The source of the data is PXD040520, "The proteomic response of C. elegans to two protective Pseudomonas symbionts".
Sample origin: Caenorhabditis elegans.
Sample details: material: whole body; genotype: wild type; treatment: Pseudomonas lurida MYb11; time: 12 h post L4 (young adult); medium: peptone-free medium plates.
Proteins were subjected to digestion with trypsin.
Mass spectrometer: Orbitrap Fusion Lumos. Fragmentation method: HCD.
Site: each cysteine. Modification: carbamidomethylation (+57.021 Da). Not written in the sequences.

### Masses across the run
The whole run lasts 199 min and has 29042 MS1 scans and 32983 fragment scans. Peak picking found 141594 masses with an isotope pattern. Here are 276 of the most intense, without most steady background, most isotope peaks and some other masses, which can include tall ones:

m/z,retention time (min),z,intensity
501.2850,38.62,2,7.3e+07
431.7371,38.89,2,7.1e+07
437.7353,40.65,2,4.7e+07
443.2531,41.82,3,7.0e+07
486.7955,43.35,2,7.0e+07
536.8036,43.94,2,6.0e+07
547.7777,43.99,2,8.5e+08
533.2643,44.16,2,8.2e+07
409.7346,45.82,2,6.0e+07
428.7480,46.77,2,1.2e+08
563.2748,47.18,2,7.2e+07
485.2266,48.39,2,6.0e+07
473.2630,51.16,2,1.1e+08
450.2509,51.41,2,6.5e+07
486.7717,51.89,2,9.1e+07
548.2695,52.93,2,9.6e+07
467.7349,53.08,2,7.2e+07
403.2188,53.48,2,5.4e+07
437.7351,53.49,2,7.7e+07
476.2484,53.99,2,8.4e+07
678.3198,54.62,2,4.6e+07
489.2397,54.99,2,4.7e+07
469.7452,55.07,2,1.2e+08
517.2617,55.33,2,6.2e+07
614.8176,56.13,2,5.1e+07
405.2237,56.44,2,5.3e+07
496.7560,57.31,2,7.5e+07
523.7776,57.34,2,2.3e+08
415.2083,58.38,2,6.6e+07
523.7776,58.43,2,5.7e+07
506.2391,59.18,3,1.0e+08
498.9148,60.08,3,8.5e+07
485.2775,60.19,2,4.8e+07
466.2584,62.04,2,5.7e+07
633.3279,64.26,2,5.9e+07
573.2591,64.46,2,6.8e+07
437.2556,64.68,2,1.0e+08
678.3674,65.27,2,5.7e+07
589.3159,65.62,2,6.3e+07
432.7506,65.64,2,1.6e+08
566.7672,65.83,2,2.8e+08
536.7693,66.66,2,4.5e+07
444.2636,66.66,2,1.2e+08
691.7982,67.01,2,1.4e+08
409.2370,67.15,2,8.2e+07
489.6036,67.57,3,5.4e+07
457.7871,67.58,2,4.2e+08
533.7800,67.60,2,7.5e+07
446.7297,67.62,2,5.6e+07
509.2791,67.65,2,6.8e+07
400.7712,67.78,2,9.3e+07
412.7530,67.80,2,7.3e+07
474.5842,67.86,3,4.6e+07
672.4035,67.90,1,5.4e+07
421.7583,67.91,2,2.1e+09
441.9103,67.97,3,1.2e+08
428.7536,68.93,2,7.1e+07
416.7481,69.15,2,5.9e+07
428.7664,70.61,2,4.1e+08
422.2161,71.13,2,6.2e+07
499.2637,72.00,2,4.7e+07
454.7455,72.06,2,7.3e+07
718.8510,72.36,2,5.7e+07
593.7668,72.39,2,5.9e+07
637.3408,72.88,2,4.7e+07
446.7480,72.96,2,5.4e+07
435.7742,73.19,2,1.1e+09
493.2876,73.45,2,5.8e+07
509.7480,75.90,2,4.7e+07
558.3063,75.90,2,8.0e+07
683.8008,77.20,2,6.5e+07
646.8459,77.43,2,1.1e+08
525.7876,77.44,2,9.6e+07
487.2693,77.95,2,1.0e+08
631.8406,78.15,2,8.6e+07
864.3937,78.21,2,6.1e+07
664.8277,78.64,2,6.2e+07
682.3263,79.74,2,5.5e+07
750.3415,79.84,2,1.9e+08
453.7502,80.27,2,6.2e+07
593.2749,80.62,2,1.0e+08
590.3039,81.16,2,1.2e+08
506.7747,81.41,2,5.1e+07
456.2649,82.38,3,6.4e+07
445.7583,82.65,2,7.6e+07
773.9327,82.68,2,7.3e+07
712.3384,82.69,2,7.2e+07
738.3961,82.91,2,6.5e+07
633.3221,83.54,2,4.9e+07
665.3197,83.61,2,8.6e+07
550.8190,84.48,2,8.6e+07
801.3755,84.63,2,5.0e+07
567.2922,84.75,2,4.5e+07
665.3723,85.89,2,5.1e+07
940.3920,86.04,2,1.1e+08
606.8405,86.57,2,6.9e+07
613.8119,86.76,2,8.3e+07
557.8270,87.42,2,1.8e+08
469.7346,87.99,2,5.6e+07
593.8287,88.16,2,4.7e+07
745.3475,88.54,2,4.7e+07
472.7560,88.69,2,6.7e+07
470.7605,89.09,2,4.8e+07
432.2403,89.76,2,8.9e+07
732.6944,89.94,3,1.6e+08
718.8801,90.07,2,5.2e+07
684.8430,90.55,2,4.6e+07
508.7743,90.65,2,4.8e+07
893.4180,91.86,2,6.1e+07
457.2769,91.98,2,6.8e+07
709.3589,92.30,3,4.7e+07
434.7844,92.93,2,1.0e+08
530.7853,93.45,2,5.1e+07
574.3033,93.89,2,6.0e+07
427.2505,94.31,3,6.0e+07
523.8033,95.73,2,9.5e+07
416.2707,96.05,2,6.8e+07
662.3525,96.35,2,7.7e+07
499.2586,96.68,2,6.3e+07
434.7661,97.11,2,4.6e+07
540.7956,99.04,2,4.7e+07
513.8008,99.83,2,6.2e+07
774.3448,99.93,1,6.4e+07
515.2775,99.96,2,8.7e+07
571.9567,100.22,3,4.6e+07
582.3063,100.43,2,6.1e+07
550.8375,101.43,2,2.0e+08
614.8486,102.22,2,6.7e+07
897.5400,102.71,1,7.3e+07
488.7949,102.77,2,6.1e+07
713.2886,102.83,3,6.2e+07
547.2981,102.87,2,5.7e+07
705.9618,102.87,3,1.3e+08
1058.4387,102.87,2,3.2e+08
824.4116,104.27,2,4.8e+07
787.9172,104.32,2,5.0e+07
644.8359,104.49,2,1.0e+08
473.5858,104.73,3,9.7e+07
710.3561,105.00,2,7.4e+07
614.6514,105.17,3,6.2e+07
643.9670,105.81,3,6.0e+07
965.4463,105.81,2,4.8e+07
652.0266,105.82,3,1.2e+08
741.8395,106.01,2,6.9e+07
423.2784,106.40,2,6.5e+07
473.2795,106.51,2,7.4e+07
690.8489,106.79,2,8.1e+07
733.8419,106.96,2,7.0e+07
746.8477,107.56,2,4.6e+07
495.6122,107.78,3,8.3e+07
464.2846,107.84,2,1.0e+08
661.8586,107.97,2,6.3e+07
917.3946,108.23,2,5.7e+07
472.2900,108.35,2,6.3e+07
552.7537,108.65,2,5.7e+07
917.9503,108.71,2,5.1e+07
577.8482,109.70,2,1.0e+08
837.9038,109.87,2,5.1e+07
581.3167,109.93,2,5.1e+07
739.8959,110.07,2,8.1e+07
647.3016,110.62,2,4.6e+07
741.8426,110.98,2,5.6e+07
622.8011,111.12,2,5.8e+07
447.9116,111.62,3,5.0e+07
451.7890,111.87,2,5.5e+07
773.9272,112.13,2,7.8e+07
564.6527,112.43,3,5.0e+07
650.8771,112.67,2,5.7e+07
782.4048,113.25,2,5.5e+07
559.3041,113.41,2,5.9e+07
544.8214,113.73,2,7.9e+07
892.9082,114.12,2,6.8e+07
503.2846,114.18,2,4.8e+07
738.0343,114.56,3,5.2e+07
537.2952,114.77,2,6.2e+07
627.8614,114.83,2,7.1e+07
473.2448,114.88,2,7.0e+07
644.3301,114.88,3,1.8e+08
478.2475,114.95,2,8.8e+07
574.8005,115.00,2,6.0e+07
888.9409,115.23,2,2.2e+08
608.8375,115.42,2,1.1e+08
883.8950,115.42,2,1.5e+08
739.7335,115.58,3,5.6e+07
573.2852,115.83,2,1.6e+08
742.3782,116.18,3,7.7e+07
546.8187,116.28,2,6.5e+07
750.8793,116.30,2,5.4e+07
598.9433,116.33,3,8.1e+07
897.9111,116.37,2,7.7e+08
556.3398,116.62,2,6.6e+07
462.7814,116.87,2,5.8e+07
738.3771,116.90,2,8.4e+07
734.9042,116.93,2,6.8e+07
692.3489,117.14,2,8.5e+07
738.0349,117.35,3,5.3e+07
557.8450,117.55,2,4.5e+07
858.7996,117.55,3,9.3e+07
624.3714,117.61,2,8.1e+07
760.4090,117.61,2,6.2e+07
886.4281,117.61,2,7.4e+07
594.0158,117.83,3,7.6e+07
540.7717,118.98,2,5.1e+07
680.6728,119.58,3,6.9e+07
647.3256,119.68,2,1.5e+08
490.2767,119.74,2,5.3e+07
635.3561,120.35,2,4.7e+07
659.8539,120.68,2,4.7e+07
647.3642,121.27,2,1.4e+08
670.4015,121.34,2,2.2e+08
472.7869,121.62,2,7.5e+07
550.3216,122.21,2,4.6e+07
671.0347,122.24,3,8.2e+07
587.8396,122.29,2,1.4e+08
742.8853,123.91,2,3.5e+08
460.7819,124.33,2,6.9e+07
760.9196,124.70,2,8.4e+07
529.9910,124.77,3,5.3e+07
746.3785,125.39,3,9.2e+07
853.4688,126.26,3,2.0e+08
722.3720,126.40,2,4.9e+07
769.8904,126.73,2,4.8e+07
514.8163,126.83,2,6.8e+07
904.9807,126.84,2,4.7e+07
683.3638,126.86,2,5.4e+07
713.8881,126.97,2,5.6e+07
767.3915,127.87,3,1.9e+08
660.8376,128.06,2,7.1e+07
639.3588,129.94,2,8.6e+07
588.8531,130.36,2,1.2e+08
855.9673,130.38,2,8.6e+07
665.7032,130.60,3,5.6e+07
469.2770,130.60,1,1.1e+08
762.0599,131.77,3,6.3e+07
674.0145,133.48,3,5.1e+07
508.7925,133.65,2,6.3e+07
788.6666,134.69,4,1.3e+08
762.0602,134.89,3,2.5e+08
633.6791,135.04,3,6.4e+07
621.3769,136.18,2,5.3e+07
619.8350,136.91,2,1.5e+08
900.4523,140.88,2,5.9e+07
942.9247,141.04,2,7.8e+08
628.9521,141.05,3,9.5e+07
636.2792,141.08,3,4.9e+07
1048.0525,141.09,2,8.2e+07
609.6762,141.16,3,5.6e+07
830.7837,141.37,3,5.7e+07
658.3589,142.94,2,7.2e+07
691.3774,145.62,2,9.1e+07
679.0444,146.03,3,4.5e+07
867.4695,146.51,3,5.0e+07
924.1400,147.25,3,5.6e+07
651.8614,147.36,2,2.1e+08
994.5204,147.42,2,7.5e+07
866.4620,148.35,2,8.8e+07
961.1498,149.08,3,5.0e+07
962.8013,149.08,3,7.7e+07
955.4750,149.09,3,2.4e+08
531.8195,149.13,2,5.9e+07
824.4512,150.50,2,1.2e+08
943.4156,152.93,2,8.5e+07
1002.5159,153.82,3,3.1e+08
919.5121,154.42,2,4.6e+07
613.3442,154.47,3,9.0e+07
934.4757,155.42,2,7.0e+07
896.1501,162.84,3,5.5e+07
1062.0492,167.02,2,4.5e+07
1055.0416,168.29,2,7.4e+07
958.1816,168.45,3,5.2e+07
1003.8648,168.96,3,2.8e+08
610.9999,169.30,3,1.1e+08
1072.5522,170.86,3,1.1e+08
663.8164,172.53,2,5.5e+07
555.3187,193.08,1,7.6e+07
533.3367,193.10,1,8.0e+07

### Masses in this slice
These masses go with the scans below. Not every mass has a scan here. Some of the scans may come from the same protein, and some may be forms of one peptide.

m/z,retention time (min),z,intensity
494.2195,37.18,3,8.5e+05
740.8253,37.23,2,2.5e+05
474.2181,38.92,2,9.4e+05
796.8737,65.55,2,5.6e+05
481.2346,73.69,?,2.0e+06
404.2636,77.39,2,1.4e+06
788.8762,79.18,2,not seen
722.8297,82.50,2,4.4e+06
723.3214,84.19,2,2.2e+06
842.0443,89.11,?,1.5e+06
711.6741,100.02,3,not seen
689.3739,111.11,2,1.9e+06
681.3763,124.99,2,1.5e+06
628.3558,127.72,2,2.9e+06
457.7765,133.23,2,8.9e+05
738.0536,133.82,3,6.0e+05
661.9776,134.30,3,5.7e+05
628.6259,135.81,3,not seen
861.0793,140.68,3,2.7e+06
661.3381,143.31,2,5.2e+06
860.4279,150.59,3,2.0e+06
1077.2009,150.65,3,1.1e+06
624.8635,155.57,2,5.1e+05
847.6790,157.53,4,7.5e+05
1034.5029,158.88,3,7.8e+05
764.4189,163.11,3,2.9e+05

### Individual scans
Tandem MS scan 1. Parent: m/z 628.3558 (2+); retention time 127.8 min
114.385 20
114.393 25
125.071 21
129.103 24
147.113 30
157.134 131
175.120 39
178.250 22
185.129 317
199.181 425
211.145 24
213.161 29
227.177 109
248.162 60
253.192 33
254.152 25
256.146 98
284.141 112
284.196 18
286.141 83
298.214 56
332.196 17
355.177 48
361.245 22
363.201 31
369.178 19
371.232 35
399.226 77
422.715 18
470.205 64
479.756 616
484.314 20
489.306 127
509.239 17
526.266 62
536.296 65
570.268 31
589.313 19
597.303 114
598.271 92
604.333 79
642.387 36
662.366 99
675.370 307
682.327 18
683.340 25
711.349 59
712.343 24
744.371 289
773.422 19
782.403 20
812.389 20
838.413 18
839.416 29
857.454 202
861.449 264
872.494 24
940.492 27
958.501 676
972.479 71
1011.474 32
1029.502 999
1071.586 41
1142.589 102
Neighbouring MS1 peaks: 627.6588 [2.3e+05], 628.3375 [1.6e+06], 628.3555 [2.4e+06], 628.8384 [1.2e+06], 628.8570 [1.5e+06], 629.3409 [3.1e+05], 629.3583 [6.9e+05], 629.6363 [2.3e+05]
Assignments: 147.113 y1 +K, 248.162 y2 +T, 361.245 y3 +I, 489.306 y5 +GA, 604.333 y6 +D, 675.370 y7 +A, 861.449 y8 +W, 958.501 y9 +P, 479.756 y9++, 1071.586 y10 +L, 536.296 y10++, 185.129 b2 +AL, 298.214 b3 +L, 129.103 y1-H2O, 422.715 y8-NH3++, 940.492 y9-H2O, 157.134 a2, 211.145 internal LP, 256.146 internal PW-CO, 284.141 internal PW, 355.177 internal PWA, 470.205 internal PWAD
Call: ALLPWADGAITK - confident, 99%
Probably co-isolated: IIGDIFAYTSR/2 at m/z 628.34, with 175.120 y1, 227.177 b2, 284.196 b3, 363.201 y3, 399.226 b4, 526.266 y4, 597.303 y5, 744.371 y6, 857.454 y7, 972.479 y8, 1029.502 y9, 1142.589 y10

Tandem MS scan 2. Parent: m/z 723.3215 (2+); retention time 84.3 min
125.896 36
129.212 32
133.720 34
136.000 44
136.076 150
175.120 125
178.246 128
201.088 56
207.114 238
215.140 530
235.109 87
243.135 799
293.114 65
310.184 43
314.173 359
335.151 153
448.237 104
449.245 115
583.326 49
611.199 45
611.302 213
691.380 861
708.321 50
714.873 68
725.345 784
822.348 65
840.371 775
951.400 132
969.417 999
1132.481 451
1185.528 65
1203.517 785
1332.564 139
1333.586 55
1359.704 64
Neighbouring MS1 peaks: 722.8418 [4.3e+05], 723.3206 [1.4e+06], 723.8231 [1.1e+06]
Assignments: 175.120 y1 +R, 335.151 y2 +C, 448.237 y3 +I, 611.302 y4 +Y, 725.345 y5 +N, 840.371 y6 +N(deam), 969.417 y7 +E, 1132.481 y8 +Y, 1203.517 y9 +A, 1332.564 y10 +E, 243.135 b2 +LE, 314.173 b3 +A, 708.321 y5-NH3, 951.400 y7-H2O, 215.140 a2, 201.088 internal EA, 207.114 internal AY-CO, 235.109 internal AY, 293.114 internal YE, 136.076 imm Y
Call: LEAYEN(deam)NYICR - confident, 98%

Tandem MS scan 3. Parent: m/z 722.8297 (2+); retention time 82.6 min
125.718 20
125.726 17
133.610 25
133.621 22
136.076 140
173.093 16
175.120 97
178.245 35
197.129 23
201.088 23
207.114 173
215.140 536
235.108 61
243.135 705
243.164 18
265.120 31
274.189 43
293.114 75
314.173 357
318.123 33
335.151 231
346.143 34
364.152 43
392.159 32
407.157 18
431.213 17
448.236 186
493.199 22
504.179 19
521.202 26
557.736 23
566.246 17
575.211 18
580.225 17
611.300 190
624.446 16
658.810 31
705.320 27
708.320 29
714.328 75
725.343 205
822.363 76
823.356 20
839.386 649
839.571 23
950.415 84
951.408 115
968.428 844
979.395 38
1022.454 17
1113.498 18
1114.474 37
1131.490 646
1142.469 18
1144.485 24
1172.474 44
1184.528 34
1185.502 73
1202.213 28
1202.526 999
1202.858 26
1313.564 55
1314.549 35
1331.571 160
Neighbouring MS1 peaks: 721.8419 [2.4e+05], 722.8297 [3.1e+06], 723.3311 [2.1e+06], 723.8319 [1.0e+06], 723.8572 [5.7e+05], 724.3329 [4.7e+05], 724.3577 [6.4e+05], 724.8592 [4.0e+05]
Against scan 2, the neutral mass is about 0.98 Da lighter. The peaks in common include scan 2's b2, b3, y1, y2, y3, y4 and y5. Shifted by that mass: that scan's y6 to 839.386, y7 to 968.428, y8 to 1131.490, y9 to 1202.526, y10 to 1331.571.
Assignments: 175.120 y1 +R, 335.151 y2 +C, 448.236 y3 +I, 611.300 y4 +Y, 725.343 y5 +N, 839.386 y6 +N, 968.428 y7 +E, 1131.490 y8 +Y, 566.246 y8++, 1202.526 y9 +A, 1331.571 y10 +E, 243.135 b2 +LE, 314.173 b3 +A, 318.123 y2-NH3, 431.213 y3-NH3, 708.320 y5-NH3, 822.363 y6-NH3, 950.415 y7-H2O, 951.408 y7-NH3, 1114.474 y8-NH3, 557.736 y8-NH3++, 1184.528 y9-H2O, 1185.502 y9-NH3, 1313.564 y10-H2O, 1314.549 y10-NH3, 215.140 a2, 173.093 internal EA-CO, 201.088 internal EA, 207.114 internal AY-CO, 235.108 internal AY, 265.120 internal YE-CO, 293.114 internal YE, 346.143 internal EAY-H2O, 364.152 internal EAY, 392.159 internal NNY, 407.157 internal YEN, 521.202 internal YENN, 136.076 imm Y
Call: LEAYENNYICR - confident, 99%

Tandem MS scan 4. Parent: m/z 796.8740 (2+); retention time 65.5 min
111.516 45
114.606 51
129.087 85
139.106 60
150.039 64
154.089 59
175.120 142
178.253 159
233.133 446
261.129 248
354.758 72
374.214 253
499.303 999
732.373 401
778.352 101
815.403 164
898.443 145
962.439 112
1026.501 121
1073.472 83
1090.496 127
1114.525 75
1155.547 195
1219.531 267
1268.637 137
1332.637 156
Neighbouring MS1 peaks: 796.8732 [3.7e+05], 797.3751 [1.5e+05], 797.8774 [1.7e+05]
Assignments: 175.120 y1 +R, 499.303 y5, 815.403 y8 +SND, 962.439 y9 +M(ox), 1090.496 y10 +Q, 1219.531 y11 +E, 1332.637 y12 +L, 261.129 b2 +M(ox)I, 374.214 b3 +L, 778.352 b6 +EQM(ox), 898.443 y9-CH4SO, 1026.501 y10-CH4SO, 1073.472 y10-NH3, 1155.547 y11-CH4SO, 1268.637 y12-CH4SO, 233.133 a2
Call: M(ox)ILEQM(ox)SNDPGAVR - confident, 99%

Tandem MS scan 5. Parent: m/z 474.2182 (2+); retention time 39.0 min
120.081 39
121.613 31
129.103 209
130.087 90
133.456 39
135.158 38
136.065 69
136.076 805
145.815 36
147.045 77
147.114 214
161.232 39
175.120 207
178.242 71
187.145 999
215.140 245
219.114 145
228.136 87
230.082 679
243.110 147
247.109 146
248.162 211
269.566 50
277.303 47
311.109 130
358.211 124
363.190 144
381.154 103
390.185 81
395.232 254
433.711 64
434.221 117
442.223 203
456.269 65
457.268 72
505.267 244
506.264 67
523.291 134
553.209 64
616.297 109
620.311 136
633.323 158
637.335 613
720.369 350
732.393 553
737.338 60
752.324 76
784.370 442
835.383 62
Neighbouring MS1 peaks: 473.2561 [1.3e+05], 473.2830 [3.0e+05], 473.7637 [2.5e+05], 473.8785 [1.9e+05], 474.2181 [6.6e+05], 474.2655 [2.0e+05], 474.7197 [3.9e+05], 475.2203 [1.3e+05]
Assignments: 147.114 y1 +K, 248.162 y2 +T, 395.232 y3 +F, 523.291 y4 +Q, 637.335 y5 +N, 784.370 y6 +M(ox), 311.109 b2 +YM(ox), 553.209 b4 +NQ, 129.103 y1-H2O, 130.087 y1-NH3, 506.264 y4-NH3, 620.311 y5-NH3, 720.369 y6-CH4SO, 247.109 b2-CH4SO, 442.223 parent-CH4SO++, 120.081 imm F, 136.076 imm Y
Call: YM(ox)NQFTK - confident, 99%

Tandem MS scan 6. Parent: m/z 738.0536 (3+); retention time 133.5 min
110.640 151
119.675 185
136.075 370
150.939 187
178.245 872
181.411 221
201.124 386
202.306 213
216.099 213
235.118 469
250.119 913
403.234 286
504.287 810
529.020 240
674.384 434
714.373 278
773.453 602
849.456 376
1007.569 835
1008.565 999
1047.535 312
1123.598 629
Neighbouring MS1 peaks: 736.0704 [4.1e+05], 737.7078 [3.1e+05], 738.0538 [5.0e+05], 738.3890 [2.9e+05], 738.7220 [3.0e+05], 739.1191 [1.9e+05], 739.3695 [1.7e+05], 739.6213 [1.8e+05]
Assignments: 674.384 y6, 773.453 y7 +V, 1007.569 y9 +PH, 504.287 y9++, 1008.565 y9 13C
Call: LGLTMSQM(ox)VIDPHVLDATVR - unlikely, 30%; or LGLTM(ox)SQMVIDPHVLDATVR - unlikely, 30%
These differ only in where the modification sits.

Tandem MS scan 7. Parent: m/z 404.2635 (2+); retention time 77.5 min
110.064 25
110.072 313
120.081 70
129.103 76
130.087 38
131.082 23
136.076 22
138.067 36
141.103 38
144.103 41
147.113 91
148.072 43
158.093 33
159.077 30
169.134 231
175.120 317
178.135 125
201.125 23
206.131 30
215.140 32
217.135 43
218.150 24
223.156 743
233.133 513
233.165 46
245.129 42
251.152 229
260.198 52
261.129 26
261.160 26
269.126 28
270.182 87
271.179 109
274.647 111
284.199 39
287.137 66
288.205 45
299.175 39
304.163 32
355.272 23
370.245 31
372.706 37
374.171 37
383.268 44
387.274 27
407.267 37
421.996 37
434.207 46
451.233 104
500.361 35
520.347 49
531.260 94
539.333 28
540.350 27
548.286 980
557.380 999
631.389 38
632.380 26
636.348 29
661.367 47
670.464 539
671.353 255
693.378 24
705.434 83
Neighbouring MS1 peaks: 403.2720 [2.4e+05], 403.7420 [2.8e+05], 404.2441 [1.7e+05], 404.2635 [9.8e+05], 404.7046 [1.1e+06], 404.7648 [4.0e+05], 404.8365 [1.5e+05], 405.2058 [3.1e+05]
Assignments: 175.120 y1 +R, 288.205 y2 +L, 387.274 y3 +V, 500.361 y4 +L, 557.380 y5 +G, 670.464 y6 +I, 251.152 b2 +HI, 158.093 y1-NH3, 271.179 y2-NH3, 370.245 y3-NH3, 540.350 y5-NH3, 223.156 a2, 270.182 internal GLV, 284.199 internal IGL, 383.268 internal IGLV, 110.072 imm H
Call: HIGLVLR - confident, 99%

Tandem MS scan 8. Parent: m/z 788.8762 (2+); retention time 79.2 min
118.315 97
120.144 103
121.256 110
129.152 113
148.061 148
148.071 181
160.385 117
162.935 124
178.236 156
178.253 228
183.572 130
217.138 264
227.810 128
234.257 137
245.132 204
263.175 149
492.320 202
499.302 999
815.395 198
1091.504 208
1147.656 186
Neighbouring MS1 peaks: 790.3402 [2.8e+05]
Compared with scan 4, the neutral mass is about 16.00 Da lighter. Shared peaks include that scan's y5 and y8. Shifted by that mass: that scan's b2 to 245.132.
Assignments: 499.302 y5, 815.395 y8 +SND, 245.132 b2 +MI, 217.138 a2
Call: MILEQM(ox)SNDPGAVR - possible, 60%

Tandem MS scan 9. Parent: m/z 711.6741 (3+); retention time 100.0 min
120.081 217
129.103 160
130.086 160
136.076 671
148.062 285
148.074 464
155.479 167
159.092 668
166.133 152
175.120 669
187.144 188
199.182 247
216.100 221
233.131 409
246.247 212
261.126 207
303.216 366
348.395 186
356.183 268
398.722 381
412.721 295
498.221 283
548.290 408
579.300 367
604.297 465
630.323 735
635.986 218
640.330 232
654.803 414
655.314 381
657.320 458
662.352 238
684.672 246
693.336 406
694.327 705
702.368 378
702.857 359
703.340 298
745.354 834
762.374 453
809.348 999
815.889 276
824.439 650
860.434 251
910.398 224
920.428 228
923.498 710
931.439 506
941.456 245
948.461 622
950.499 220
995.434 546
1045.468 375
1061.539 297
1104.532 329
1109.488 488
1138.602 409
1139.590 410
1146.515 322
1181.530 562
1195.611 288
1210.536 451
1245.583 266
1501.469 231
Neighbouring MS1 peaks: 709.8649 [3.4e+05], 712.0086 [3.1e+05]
Assignments: -
Call: not identified

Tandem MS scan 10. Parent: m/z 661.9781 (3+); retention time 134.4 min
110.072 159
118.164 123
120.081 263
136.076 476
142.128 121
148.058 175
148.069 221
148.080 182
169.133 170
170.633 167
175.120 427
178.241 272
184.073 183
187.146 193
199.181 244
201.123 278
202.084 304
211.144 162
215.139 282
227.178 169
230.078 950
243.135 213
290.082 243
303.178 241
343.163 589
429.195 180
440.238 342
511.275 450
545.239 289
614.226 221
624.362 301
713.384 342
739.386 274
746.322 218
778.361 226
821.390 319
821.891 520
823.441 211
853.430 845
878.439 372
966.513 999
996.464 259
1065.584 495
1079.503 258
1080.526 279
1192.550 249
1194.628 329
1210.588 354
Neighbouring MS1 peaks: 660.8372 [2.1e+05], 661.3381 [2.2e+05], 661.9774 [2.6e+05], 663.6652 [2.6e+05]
Assignments: 175.120 y1 +R, 303.178 y2 +Q, 440.238 y3 +H, 511.275 y4 +A, 624.362 y5 +I, 739.386 y6 +D, 853.430 y7 +N, 966.513 y8 +L, 1065.584 y9 +V, 1194.628 y10 +E, 821.390 y14++, 230.078 b2 +ND, 343.163 b3 +L, 202.084 a2, 201.123 internal LS, 290.082 internal CE, 110.072 imm H, 821.891 y14++ 13C
Call: NDLSEACEVLNDIAHQR - confident, 99%

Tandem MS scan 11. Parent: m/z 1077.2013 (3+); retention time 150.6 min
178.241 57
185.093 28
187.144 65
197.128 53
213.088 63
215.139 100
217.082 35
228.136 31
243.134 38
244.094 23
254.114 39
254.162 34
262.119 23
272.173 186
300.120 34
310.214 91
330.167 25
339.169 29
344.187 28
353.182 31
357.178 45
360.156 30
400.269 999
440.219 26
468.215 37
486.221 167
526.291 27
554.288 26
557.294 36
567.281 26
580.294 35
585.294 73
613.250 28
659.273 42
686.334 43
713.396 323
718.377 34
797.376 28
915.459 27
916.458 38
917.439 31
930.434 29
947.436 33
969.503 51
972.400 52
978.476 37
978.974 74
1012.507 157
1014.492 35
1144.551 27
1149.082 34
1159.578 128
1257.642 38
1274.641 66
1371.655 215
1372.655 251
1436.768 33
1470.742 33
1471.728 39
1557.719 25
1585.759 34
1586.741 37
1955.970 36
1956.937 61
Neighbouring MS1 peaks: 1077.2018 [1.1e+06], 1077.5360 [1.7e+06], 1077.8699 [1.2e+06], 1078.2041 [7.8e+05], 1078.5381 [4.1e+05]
Assignments: 400.269 y3 +PRK, 713.396 y6 +PTD, 915.459 y8 +SD, 1012.507 y9 +P, 1159.578 y10 +F, 580.294 y10++, 1371.655 y12 +PD, 686.334 y12++, 1470.742 y13 +V, 1585.759 y14 +D, 978.476 y18++, 215.139 b2 +LT, 718.377 b6, 197.128 b2-H2O, 310.214 b3-H2O, 554.288 b5-NH3, 916.458 b8-H2O, 917.439 b8-NH3, 1144.551 b10-NH3, 1257.642 b11-NH3, 187.144 a2, 185.093 internal PS, 213.088 internal PD, 217.082 internal SE, 228.136 internal LN, 243.134 internal IE, 244.094 internal EN, 254.162 internal PR, 262.119 internal NF, 300.120 internal PSD, 330.167 internal SEL, 339.169 internal IEN-H2O, 357.178 internal IEN, 360.156 internal PDF, 486.221 internal PSSVD, 613.250 internal PSDPTD, 659.273 internal PDFPSD, 978.974 y18++ 13C, 1372.655 y12 13C
Call: LTIENFSELNLPSSVDVPDFPSDPTDPRK - probable, 90%

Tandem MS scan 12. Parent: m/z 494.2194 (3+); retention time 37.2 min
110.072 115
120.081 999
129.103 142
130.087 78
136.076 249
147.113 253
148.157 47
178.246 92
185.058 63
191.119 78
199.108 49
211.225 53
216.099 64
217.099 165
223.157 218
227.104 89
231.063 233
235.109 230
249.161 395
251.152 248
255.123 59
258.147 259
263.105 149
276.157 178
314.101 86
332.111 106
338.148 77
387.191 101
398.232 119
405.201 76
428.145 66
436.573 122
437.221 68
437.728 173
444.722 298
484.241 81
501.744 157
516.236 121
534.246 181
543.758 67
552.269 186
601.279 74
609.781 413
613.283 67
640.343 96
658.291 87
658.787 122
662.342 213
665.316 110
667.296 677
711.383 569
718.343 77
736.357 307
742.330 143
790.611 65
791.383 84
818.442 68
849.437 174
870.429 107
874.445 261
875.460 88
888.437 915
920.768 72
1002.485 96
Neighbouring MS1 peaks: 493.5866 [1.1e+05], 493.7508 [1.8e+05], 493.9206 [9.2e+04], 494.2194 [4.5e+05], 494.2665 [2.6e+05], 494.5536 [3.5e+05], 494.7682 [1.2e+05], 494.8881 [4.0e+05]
Assignments: 147.113 y1 +K, 276.157 y2 +E, 405.201 y3 +E, 534.246 y4 +E, 662.342 y5 +K, 791.383 y6 +E, 888.437 y7 +P, 444.722 y7++, 1002.485 y8 +N, 501.744 y8++, 552.269 y9++ +T, 609.781 y10++ +D, 667.296 y11++ +D, 263.105 b2 +FD, 129.103 y1-H2O, 130.087 y1-NH3, 258.147 y2-H2O, 387.191 y3-H2O, 516.236 y4-H2O, 870.429 y7-H2O, 543.758 y9-NH3++, 658.291 y11-H2O++, 658.787 y11-NH3++, 235.109 a2, 199.108 internal PE-CO, 216.099 internal TN, 227.104 internal PE, 231.063 internal DD, 314.101 internal DDT-H2O, 332.111 internal DDT, 484.241 internal PEKE, 742.330 internal PEKEEE, 120.081 imm F
Call: FDDTNPEKEEEK - confident, 99%

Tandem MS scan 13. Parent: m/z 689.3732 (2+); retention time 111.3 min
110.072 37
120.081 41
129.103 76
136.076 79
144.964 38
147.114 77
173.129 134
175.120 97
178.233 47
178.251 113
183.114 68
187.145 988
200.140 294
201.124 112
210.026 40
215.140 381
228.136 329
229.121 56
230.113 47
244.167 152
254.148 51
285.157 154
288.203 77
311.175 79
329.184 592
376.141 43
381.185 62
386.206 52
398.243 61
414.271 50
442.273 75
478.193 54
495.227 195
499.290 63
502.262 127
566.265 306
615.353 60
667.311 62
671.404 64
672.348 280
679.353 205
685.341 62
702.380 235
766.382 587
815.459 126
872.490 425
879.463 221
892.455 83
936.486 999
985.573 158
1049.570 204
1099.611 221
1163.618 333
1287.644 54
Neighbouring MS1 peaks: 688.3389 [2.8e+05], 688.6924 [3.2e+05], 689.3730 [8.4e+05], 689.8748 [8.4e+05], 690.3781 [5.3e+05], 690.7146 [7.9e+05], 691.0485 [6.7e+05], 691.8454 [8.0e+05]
Assignments: 147.114 y1 +K, 381.185 y3 +M(ox)S, 495.227 y4 +N, 566.265 y5 +A, 679.353 y6 +L, 766.382 y7 +S, 879.463 y8 +L, 936.486 y9 +G, 1049.570 y10 +L, 1163.618 y11 +N, 215.140 b2 +TI, 329.184 b3 +N, 442.273 b4 +L, 499.290 b5 +G, 129.103 y1-H2O, 478.193 y4-NH3, 502.262 y5-CH4SO, 615.353 y6-CH4SO, 702.380 y7-CH4SO, 872.490 y9-CH4SO, 985.573 y10-CH4SO, 1099.611 y11-CH4SO, 311.175 b3-H2O, 187.145 a2, 414.271 a4, 173.129 internal LS-CO, 183.114 internal LS-H2O, 200.140 internal IN-CO, 201.124 internal LS, 228.136 internal IN, 285.157 internal NLG, 386.206 internal SLAN, 398.243 internal INLG
Call: TINLGLSLANM(ox)SK - confident, 99%

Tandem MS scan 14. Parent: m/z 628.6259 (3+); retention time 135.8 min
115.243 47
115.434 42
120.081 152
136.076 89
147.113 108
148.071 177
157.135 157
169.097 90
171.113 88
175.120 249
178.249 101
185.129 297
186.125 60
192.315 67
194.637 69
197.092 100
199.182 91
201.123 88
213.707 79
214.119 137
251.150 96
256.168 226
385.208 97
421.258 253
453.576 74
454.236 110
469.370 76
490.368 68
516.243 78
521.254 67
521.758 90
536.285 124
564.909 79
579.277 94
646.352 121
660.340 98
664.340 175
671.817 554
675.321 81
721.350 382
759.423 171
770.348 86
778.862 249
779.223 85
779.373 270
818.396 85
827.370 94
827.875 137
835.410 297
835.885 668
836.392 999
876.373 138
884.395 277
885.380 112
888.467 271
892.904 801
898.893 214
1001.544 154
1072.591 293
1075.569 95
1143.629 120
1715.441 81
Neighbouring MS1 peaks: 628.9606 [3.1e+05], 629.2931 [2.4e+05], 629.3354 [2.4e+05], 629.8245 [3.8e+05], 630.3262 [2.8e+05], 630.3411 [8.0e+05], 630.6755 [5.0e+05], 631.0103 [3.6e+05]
Assignments: 175.120 y1 +R, 421.258 y3 +FV, 536.285 y4 +D, 664.340 y5 +Q, 835.410 y7 +GN, 671.817 y11++, 721.350 y12++ +V, 778.862 y13++ +D, 835.885 y14++ +N, 892.904 y15++ +N, 214.119 b2 +VN, 770.348 y13-NH3++, 827.370 y14-NH3++, 884.395 y15-NH3++, 197.092 b2-NH3, 186.125 a2, 157.135 internal AL-CO, 171.113 internal LG, 185.129 internal AL, 120.081 imm F, 827.875 y14-NH3++ 13C, 836.392 y14++ 13C
Call: VNNDVWDALGNQDFVR, carrying a sodium ion in place of a proton (+21.982 Da) at an undetermined site - probable, 90%

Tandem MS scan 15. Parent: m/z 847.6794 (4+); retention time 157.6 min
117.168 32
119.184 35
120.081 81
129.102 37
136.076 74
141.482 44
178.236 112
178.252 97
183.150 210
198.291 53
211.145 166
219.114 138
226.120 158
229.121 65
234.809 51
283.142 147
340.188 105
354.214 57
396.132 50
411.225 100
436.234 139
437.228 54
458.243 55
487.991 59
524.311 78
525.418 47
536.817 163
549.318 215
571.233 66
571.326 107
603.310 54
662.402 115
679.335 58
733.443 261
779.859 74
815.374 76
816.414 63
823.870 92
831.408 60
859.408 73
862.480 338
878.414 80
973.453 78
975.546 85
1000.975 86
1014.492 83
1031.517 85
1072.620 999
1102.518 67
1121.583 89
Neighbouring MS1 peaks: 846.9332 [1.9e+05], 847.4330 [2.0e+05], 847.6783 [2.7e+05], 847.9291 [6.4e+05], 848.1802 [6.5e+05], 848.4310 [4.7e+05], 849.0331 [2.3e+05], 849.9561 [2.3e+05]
Assignments: 436.234 y4, 549.318 y5 +I, 662.402 y6 +I, 733.443 y7 +A, 862.480 y8 +E, 1072.620 y10 +PI, 536.817 y10++, 219.114 b2 +FA, 458.243 b5 +APA, 183.150 internal PI-CO, 211.145 internal PI, 226.120 internal PQ, 283.142 internal PAN, 340.188 internal PIE, 411.225 internal PIEA, 524.311 internal PIEAI, 571.233 internal PANQC, 120.081 imm F
Call: FAAPANQCPIIHPDWESPQGVPIEAIIFGGR - probable, 90%

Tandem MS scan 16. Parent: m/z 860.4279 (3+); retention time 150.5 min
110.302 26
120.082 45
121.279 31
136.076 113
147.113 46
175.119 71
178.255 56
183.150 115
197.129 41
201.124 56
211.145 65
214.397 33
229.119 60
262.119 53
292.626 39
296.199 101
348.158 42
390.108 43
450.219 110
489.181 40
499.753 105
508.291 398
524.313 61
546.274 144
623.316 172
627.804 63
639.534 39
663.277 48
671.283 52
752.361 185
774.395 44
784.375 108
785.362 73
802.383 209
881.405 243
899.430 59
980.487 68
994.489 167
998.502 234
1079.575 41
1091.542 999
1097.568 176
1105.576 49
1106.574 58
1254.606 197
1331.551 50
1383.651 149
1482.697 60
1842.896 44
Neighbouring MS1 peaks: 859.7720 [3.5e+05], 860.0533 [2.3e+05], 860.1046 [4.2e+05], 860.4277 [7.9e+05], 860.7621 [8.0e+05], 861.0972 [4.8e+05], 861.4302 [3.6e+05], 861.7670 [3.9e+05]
Assignments: 175.119 y1 +R, 508.291 y4 +GYL, 623.316 y5 +N(deam), 752.361 y6 +E, 881.405 y7 +E, 994.489 y8 +I, 1091.542 y9 +P, 546.274 y9++, 1254.606 y10 +Y, 627.804 y10++, 1383.651 y11 +E, 201.124 b2 +LS, 802.383 b7, 899.430 b8 +P, 998.502 b9 +V, 1097.568 b10 +V, 296.199 b3-H2O, 784.375 b7-H2O, 785.362 b7-NH3, 980.487 b9-H2O, 183.150 internal PI-CO, 197.129 internal VP, 211.145 internal PI, 229.119 internal VE, 390.108 internal CND, 489.181 internal CNDV, 524.313 internal PVVVE, 136.076 imm Y
Call: LSLCNDVPVVVEYPIEEN(deam)GYLR - confident, 99%

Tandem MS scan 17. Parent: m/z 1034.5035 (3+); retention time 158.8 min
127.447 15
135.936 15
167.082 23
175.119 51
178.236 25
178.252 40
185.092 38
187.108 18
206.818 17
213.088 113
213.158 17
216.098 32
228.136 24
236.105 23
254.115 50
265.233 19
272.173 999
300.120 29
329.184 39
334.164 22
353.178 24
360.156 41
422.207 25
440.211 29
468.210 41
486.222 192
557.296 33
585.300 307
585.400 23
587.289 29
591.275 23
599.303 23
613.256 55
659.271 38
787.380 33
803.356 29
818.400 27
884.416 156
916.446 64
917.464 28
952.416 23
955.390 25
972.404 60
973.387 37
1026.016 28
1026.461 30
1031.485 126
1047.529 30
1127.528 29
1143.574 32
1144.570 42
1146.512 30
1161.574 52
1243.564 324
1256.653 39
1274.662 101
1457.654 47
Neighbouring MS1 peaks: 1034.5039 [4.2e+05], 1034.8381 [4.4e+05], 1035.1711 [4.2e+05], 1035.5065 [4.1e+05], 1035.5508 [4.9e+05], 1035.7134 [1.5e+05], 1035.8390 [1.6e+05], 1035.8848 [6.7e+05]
Relative to scan 11, this peptide measures about 128.09 Da lighter. Shifted by that mass: scan 11's y3 to 272.173 (y2 here), y6 to 585.300 (y5 here), y9 to 884.416 (y8 here), y10 to 1031.485 (y9 here), y12 to 1243.564 (y11 here).
Assignments: 175.119 y1 +R, 272.173 y2 +P, 585.300 y5 +PTD, 884.416 y8 +PSD, 1031.485 y9 +F, 1146.512 y10 +D, 1243.564 y11 +P, 1457.654 y13 +DV, 1047.529 b9, 1161.574 b10 +N, 1274.662 b11 +L, 916.446 b8-H2O, 1143.574 b10-H2O, 1144.570 b10-NH3, 1256.653 b11-H2O, 167.082 internal PS-H2O, 185.092 internal PS, 187.108 internal SV, 213.088 internal PD, 228.136 internal LN, 300.120 internal PSD, 360.156 internal PDF, 486.222 internal PSSVD, 659.271 internal PDFPSD
Call: LTIENFSELNLPSSVDVPDFPSDPTDPR - probable, 90%

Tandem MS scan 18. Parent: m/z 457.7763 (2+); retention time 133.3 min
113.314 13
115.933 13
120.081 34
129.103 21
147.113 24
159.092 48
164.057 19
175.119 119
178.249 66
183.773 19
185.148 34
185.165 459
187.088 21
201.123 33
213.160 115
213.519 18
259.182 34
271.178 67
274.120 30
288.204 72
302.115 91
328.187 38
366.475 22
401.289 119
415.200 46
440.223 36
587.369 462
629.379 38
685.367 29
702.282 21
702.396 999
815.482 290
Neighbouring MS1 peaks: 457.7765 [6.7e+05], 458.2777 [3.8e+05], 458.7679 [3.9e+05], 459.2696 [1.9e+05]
Assignments: 175.119 y1 +R, 288.204 y2 +I, 401.289 y3 +I, 587.369 y4 +W, 702.396 y5 +D, 815.482 y6 +I, 213.160 b2 +VI, 328.187 b3 +D, 271.178 y2-NH3, 685.367 y5-NH3, 185.165 a2, 274.120 internal DW-CO, 302.115 internal DW, 415.200 internal IDW, 159.092 imm W
Call: VIDWIIR - possible, 50%; or VLDWILR - possible, 50%
Mass alone cannot separate the I and L versions.

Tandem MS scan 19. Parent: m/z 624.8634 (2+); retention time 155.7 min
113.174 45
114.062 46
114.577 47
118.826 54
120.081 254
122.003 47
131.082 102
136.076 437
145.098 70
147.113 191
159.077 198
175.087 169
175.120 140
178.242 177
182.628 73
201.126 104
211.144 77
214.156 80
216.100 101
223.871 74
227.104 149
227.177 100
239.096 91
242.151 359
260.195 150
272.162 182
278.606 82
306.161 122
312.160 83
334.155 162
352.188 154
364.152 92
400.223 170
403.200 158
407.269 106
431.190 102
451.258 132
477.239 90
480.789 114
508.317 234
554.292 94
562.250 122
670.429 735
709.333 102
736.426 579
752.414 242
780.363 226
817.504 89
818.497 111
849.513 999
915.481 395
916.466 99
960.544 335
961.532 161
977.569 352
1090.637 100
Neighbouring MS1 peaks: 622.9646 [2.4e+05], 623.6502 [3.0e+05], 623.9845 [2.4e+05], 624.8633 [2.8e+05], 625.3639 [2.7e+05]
Assignments: 147.113 y1 +K, 260.195 y2 +L, 407.269 y3 +F, 508.317 y4 +T, 736.426 y6 +ID, 849.513 y7 +I, 977.569 y8 +Q, 1090.637 y9 +L, 159.077 b2 +SA, 272.162 b3 +L, 400.223 b4 +Q, 960.544 y8-NH3, 131.082 a2, 364.152 internal DTF, 477.239 internal IDTF, 120.081 imm F
Call: SALQIIDTFLK - confident, 99%

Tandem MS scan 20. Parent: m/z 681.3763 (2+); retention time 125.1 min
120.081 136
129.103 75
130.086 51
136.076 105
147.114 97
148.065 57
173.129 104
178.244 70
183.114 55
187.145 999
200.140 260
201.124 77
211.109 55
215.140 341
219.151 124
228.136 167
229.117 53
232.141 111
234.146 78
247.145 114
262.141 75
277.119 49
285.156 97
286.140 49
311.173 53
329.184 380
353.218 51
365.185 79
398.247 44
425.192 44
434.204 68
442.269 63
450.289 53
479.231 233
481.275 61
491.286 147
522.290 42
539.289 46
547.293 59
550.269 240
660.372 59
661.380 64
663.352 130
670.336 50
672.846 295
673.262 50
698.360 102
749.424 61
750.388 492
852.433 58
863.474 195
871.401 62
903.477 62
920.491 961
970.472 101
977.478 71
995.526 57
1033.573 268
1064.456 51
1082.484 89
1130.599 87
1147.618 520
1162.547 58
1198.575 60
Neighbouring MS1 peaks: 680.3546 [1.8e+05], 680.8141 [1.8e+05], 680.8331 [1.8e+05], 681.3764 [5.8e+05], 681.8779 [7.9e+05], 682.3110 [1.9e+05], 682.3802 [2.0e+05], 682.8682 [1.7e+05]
Compared with scan 13, this peptide measures about 15.99 Da lighter. The peaks in common include that scan's b2, b3, b4 and y1. Moved by the same mass: scan 13's y3 to 365.185, y4 to 479.231, y5 to 550.269, y6 to 663.352, y7 to 750.388.
Assignments: 147.114 y1 +K, 234.146 y2 +S, 365.185 y3 +M, 479.231 y4 +N, 550.269 y5 +A, 663.352 y6 +L, 750.388 y7 +S, 863.474 y8 +L, 920.491 y9 +G, 1033.573 y10 +L, 1147.618 y11 +N, 215.140 b2 +TI, 329.184 b3 +N, 442.269 b4 +L, 129.103 y1-H2O, 130.086 y1-NH3, 1130.599 y11-NH3, 311.173 b3-H2O, 481.275 b5-H2O, 187.145 a2, 173.129 internal LS-CO, 183.114 internal LS-H2O, 200.140 internal IN-CO, 201.124 internal LS, 228.136 internal IN, 285.156 internal NLG
Call: TINLGLSLANMSK - confident, 99%

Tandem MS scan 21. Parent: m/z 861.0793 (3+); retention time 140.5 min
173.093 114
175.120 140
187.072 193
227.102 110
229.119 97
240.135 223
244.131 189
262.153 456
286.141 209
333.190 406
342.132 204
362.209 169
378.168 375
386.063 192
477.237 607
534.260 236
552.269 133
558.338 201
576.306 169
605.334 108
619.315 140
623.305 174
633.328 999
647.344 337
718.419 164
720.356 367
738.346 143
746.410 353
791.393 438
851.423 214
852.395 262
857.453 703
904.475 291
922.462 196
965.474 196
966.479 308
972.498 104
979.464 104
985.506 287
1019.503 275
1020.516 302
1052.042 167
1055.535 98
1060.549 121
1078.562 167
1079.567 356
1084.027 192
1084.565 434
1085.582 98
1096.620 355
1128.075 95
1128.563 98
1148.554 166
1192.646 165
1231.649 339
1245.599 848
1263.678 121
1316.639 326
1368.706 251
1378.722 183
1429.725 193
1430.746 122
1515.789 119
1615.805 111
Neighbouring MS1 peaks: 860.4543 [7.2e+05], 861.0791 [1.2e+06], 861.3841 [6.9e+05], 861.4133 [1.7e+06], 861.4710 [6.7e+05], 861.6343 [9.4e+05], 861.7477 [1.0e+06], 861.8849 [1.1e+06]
Assignments: 175.120 y1 +R, 262.153 y2 +S, 720.356 y6, 791.393 y7 +A, 904.475 y8 +L, 1019.503 y9 +D, 1148.554 y10 +E, 1245.599 y11 +P, 623.305 y11++, 1316.639 y12 +A, 1429.725 y13 +L, 1615.805 y14 +W, 1084.027 y19++, 187.072 b2 +EG, 286.141 b3 +V, 342.132 internal PED, 738.346 internal PIM(ox)GHW
Call: EGVEPIM(ox)GHWLAPEDLATELDSR - confident, 99%

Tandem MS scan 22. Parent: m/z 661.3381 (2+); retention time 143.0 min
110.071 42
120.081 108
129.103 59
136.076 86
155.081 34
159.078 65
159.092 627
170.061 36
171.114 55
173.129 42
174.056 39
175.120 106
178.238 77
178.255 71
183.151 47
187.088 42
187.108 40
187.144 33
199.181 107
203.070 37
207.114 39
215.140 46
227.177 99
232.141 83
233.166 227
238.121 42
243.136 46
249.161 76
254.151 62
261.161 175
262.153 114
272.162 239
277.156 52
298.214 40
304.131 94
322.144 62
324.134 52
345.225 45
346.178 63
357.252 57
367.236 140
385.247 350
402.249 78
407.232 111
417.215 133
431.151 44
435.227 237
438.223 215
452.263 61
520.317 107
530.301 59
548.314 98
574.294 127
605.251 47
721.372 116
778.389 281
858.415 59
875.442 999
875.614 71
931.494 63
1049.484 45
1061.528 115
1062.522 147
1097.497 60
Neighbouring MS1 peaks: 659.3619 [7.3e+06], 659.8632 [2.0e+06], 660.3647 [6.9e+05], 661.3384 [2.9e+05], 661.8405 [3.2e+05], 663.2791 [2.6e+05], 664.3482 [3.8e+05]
Assignments: 175.120 y1 +R, 402.249 y3 +NI, 574.294 y5 +GD, 721.372 y6 +F, 778.389 y7 +G, 875.442 y8 +P, 438.223 y8++, 1061.528 y9 +W, 261.161 b2 +FL, 858.415 y8-NH3, 233.166 a2, 155.081 internal PG, 120.081 imm F, 159.092 imm W
Call: FLWPGFGDNIR - confident, 99%

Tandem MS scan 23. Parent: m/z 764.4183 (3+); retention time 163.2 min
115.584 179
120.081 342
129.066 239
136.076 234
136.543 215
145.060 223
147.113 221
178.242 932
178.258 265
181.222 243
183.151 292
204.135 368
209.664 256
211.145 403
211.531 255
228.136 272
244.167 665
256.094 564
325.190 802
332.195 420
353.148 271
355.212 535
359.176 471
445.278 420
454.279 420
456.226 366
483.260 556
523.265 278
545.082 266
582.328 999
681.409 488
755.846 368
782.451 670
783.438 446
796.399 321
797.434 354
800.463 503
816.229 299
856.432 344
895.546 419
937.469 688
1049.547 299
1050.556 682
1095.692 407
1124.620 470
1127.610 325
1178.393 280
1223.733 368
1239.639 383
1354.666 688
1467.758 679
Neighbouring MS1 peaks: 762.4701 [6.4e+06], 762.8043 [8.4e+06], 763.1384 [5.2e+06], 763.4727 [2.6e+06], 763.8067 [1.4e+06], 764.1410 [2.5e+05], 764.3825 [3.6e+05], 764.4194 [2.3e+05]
Assignments: 147.113 y1 +K, 204.135 y2 +G, 332.195 y3 +Q, 445.278 y4 +L, 800.463 y7 +QQV, 1127.610 y10 +NNV, 483.260 b5, 582.328 b6 +V, 937.469 b9 +PEE, 1050.556 b10 +L, 783.438 y7-NH3, 797.434 y14-H2O++, 456.226 internal NNVQ
Call: VPATNVPEELINNVQQVLQGK with an M+1 precursor - confident, 99%

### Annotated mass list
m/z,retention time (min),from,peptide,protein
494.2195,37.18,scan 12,FDDTNPEKEEEK,qars-1
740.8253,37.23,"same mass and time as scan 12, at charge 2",FDDTNPEKEEEK,qars-1
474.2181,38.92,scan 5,YM(ox)NQFTK,pcn-1
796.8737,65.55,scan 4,M(ox)ILEQM(ox)SNDPGAVR,sti-1
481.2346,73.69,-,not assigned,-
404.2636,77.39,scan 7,HIGLVLR,qars-1
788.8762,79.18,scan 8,MILEQM(ox)SNDPGAVR (uncertain),"sti-1, if the peptide is right"
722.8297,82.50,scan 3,LEAYENNYICR,pck-2
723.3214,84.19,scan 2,LEAYEN(deam)NYICR,pck-2
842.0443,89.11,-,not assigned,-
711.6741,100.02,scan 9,not assigned,-
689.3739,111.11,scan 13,TINLGLSLANM(ox)SK,pcn-1
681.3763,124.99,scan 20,TINLGLSLANMSK,pcn-1
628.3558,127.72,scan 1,ALLPWADGAITK,qars-1
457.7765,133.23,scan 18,VIDWIIR (I or L uncertain),pck-2
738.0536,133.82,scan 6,LGLTMSQM(ox)VIDPHVLDATVR (only a guess),"qars-1, if the peptide is right"
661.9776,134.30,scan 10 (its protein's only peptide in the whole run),NDLSEACEVLNDIAHQR,Major facilitator superfamily (MFS) profile domain-containing protein (A0A0K3AVV4) (rests on one peptide)
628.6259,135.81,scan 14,VNNDVWDALGNQDFVR + a sodium ion in place of a proton (+21.982 Da) (site open),pck-2
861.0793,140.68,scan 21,EGVEPIM(ox)GHWLAPEDLATELDSR,pck-2
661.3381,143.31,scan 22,FLWPGFGDNIR,pck-2
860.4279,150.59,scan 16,LSLCNDVPVVVEYPIEEN(deam)GYLR,pcn-1
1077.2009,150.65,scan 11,LTIENFSELNLPSSVDVPDFPSDPTDPRK,qars-1
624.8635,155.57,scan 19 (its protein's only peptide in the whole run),SALQIIDTFLK,ubr-5 (rests on one peptide)
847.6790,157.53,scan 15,FAAPANQCPIIHPDWESPQGVPIEAIIFGGR,pck-2
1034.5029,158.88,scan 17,LTIENFSELNLPSSVDVPDFPSDPTDPR,qars-1
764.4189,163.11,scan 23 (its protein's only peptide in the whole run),VPATNVPEELINNVQQVLQGK with an M+1 precursor,ubr-5 (rests on one peptide)

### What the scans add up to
- Scans 1, 7, 11, 12 and 17: 5 peptides of Probable glutamine--tRNA ligase (qars-1, O62431). These scans cover residues 152-163, 308-319, 583-611 and 649-655 of its 786 residues. Scan 6 may belong here too.
- Scans 2, 3, 14, 15, 18, 21 and 22: 6 peptides of Phosphoenolpyruvate carboxykinase [GTP] (pck-2, O02286). These scans cover residues 99-109, 138-160, 207-222, 438-468 and 556-573 of its 654 residues.
- Scans 5, 13, 16 and 20: 3 peptides of Proliferating cell nuclear antigen (pcn-1, O02115). These scans cover residues 65-77, 212-218 and 228-249 of its 263 residues.
- Scans 19 and 23: 2 peptides of E3 ubiquitin-protein ligase UBR5 (ubr-5, G5EDT9). These scans cover residues 183-203 and 1091-1101 of its 2944 residues.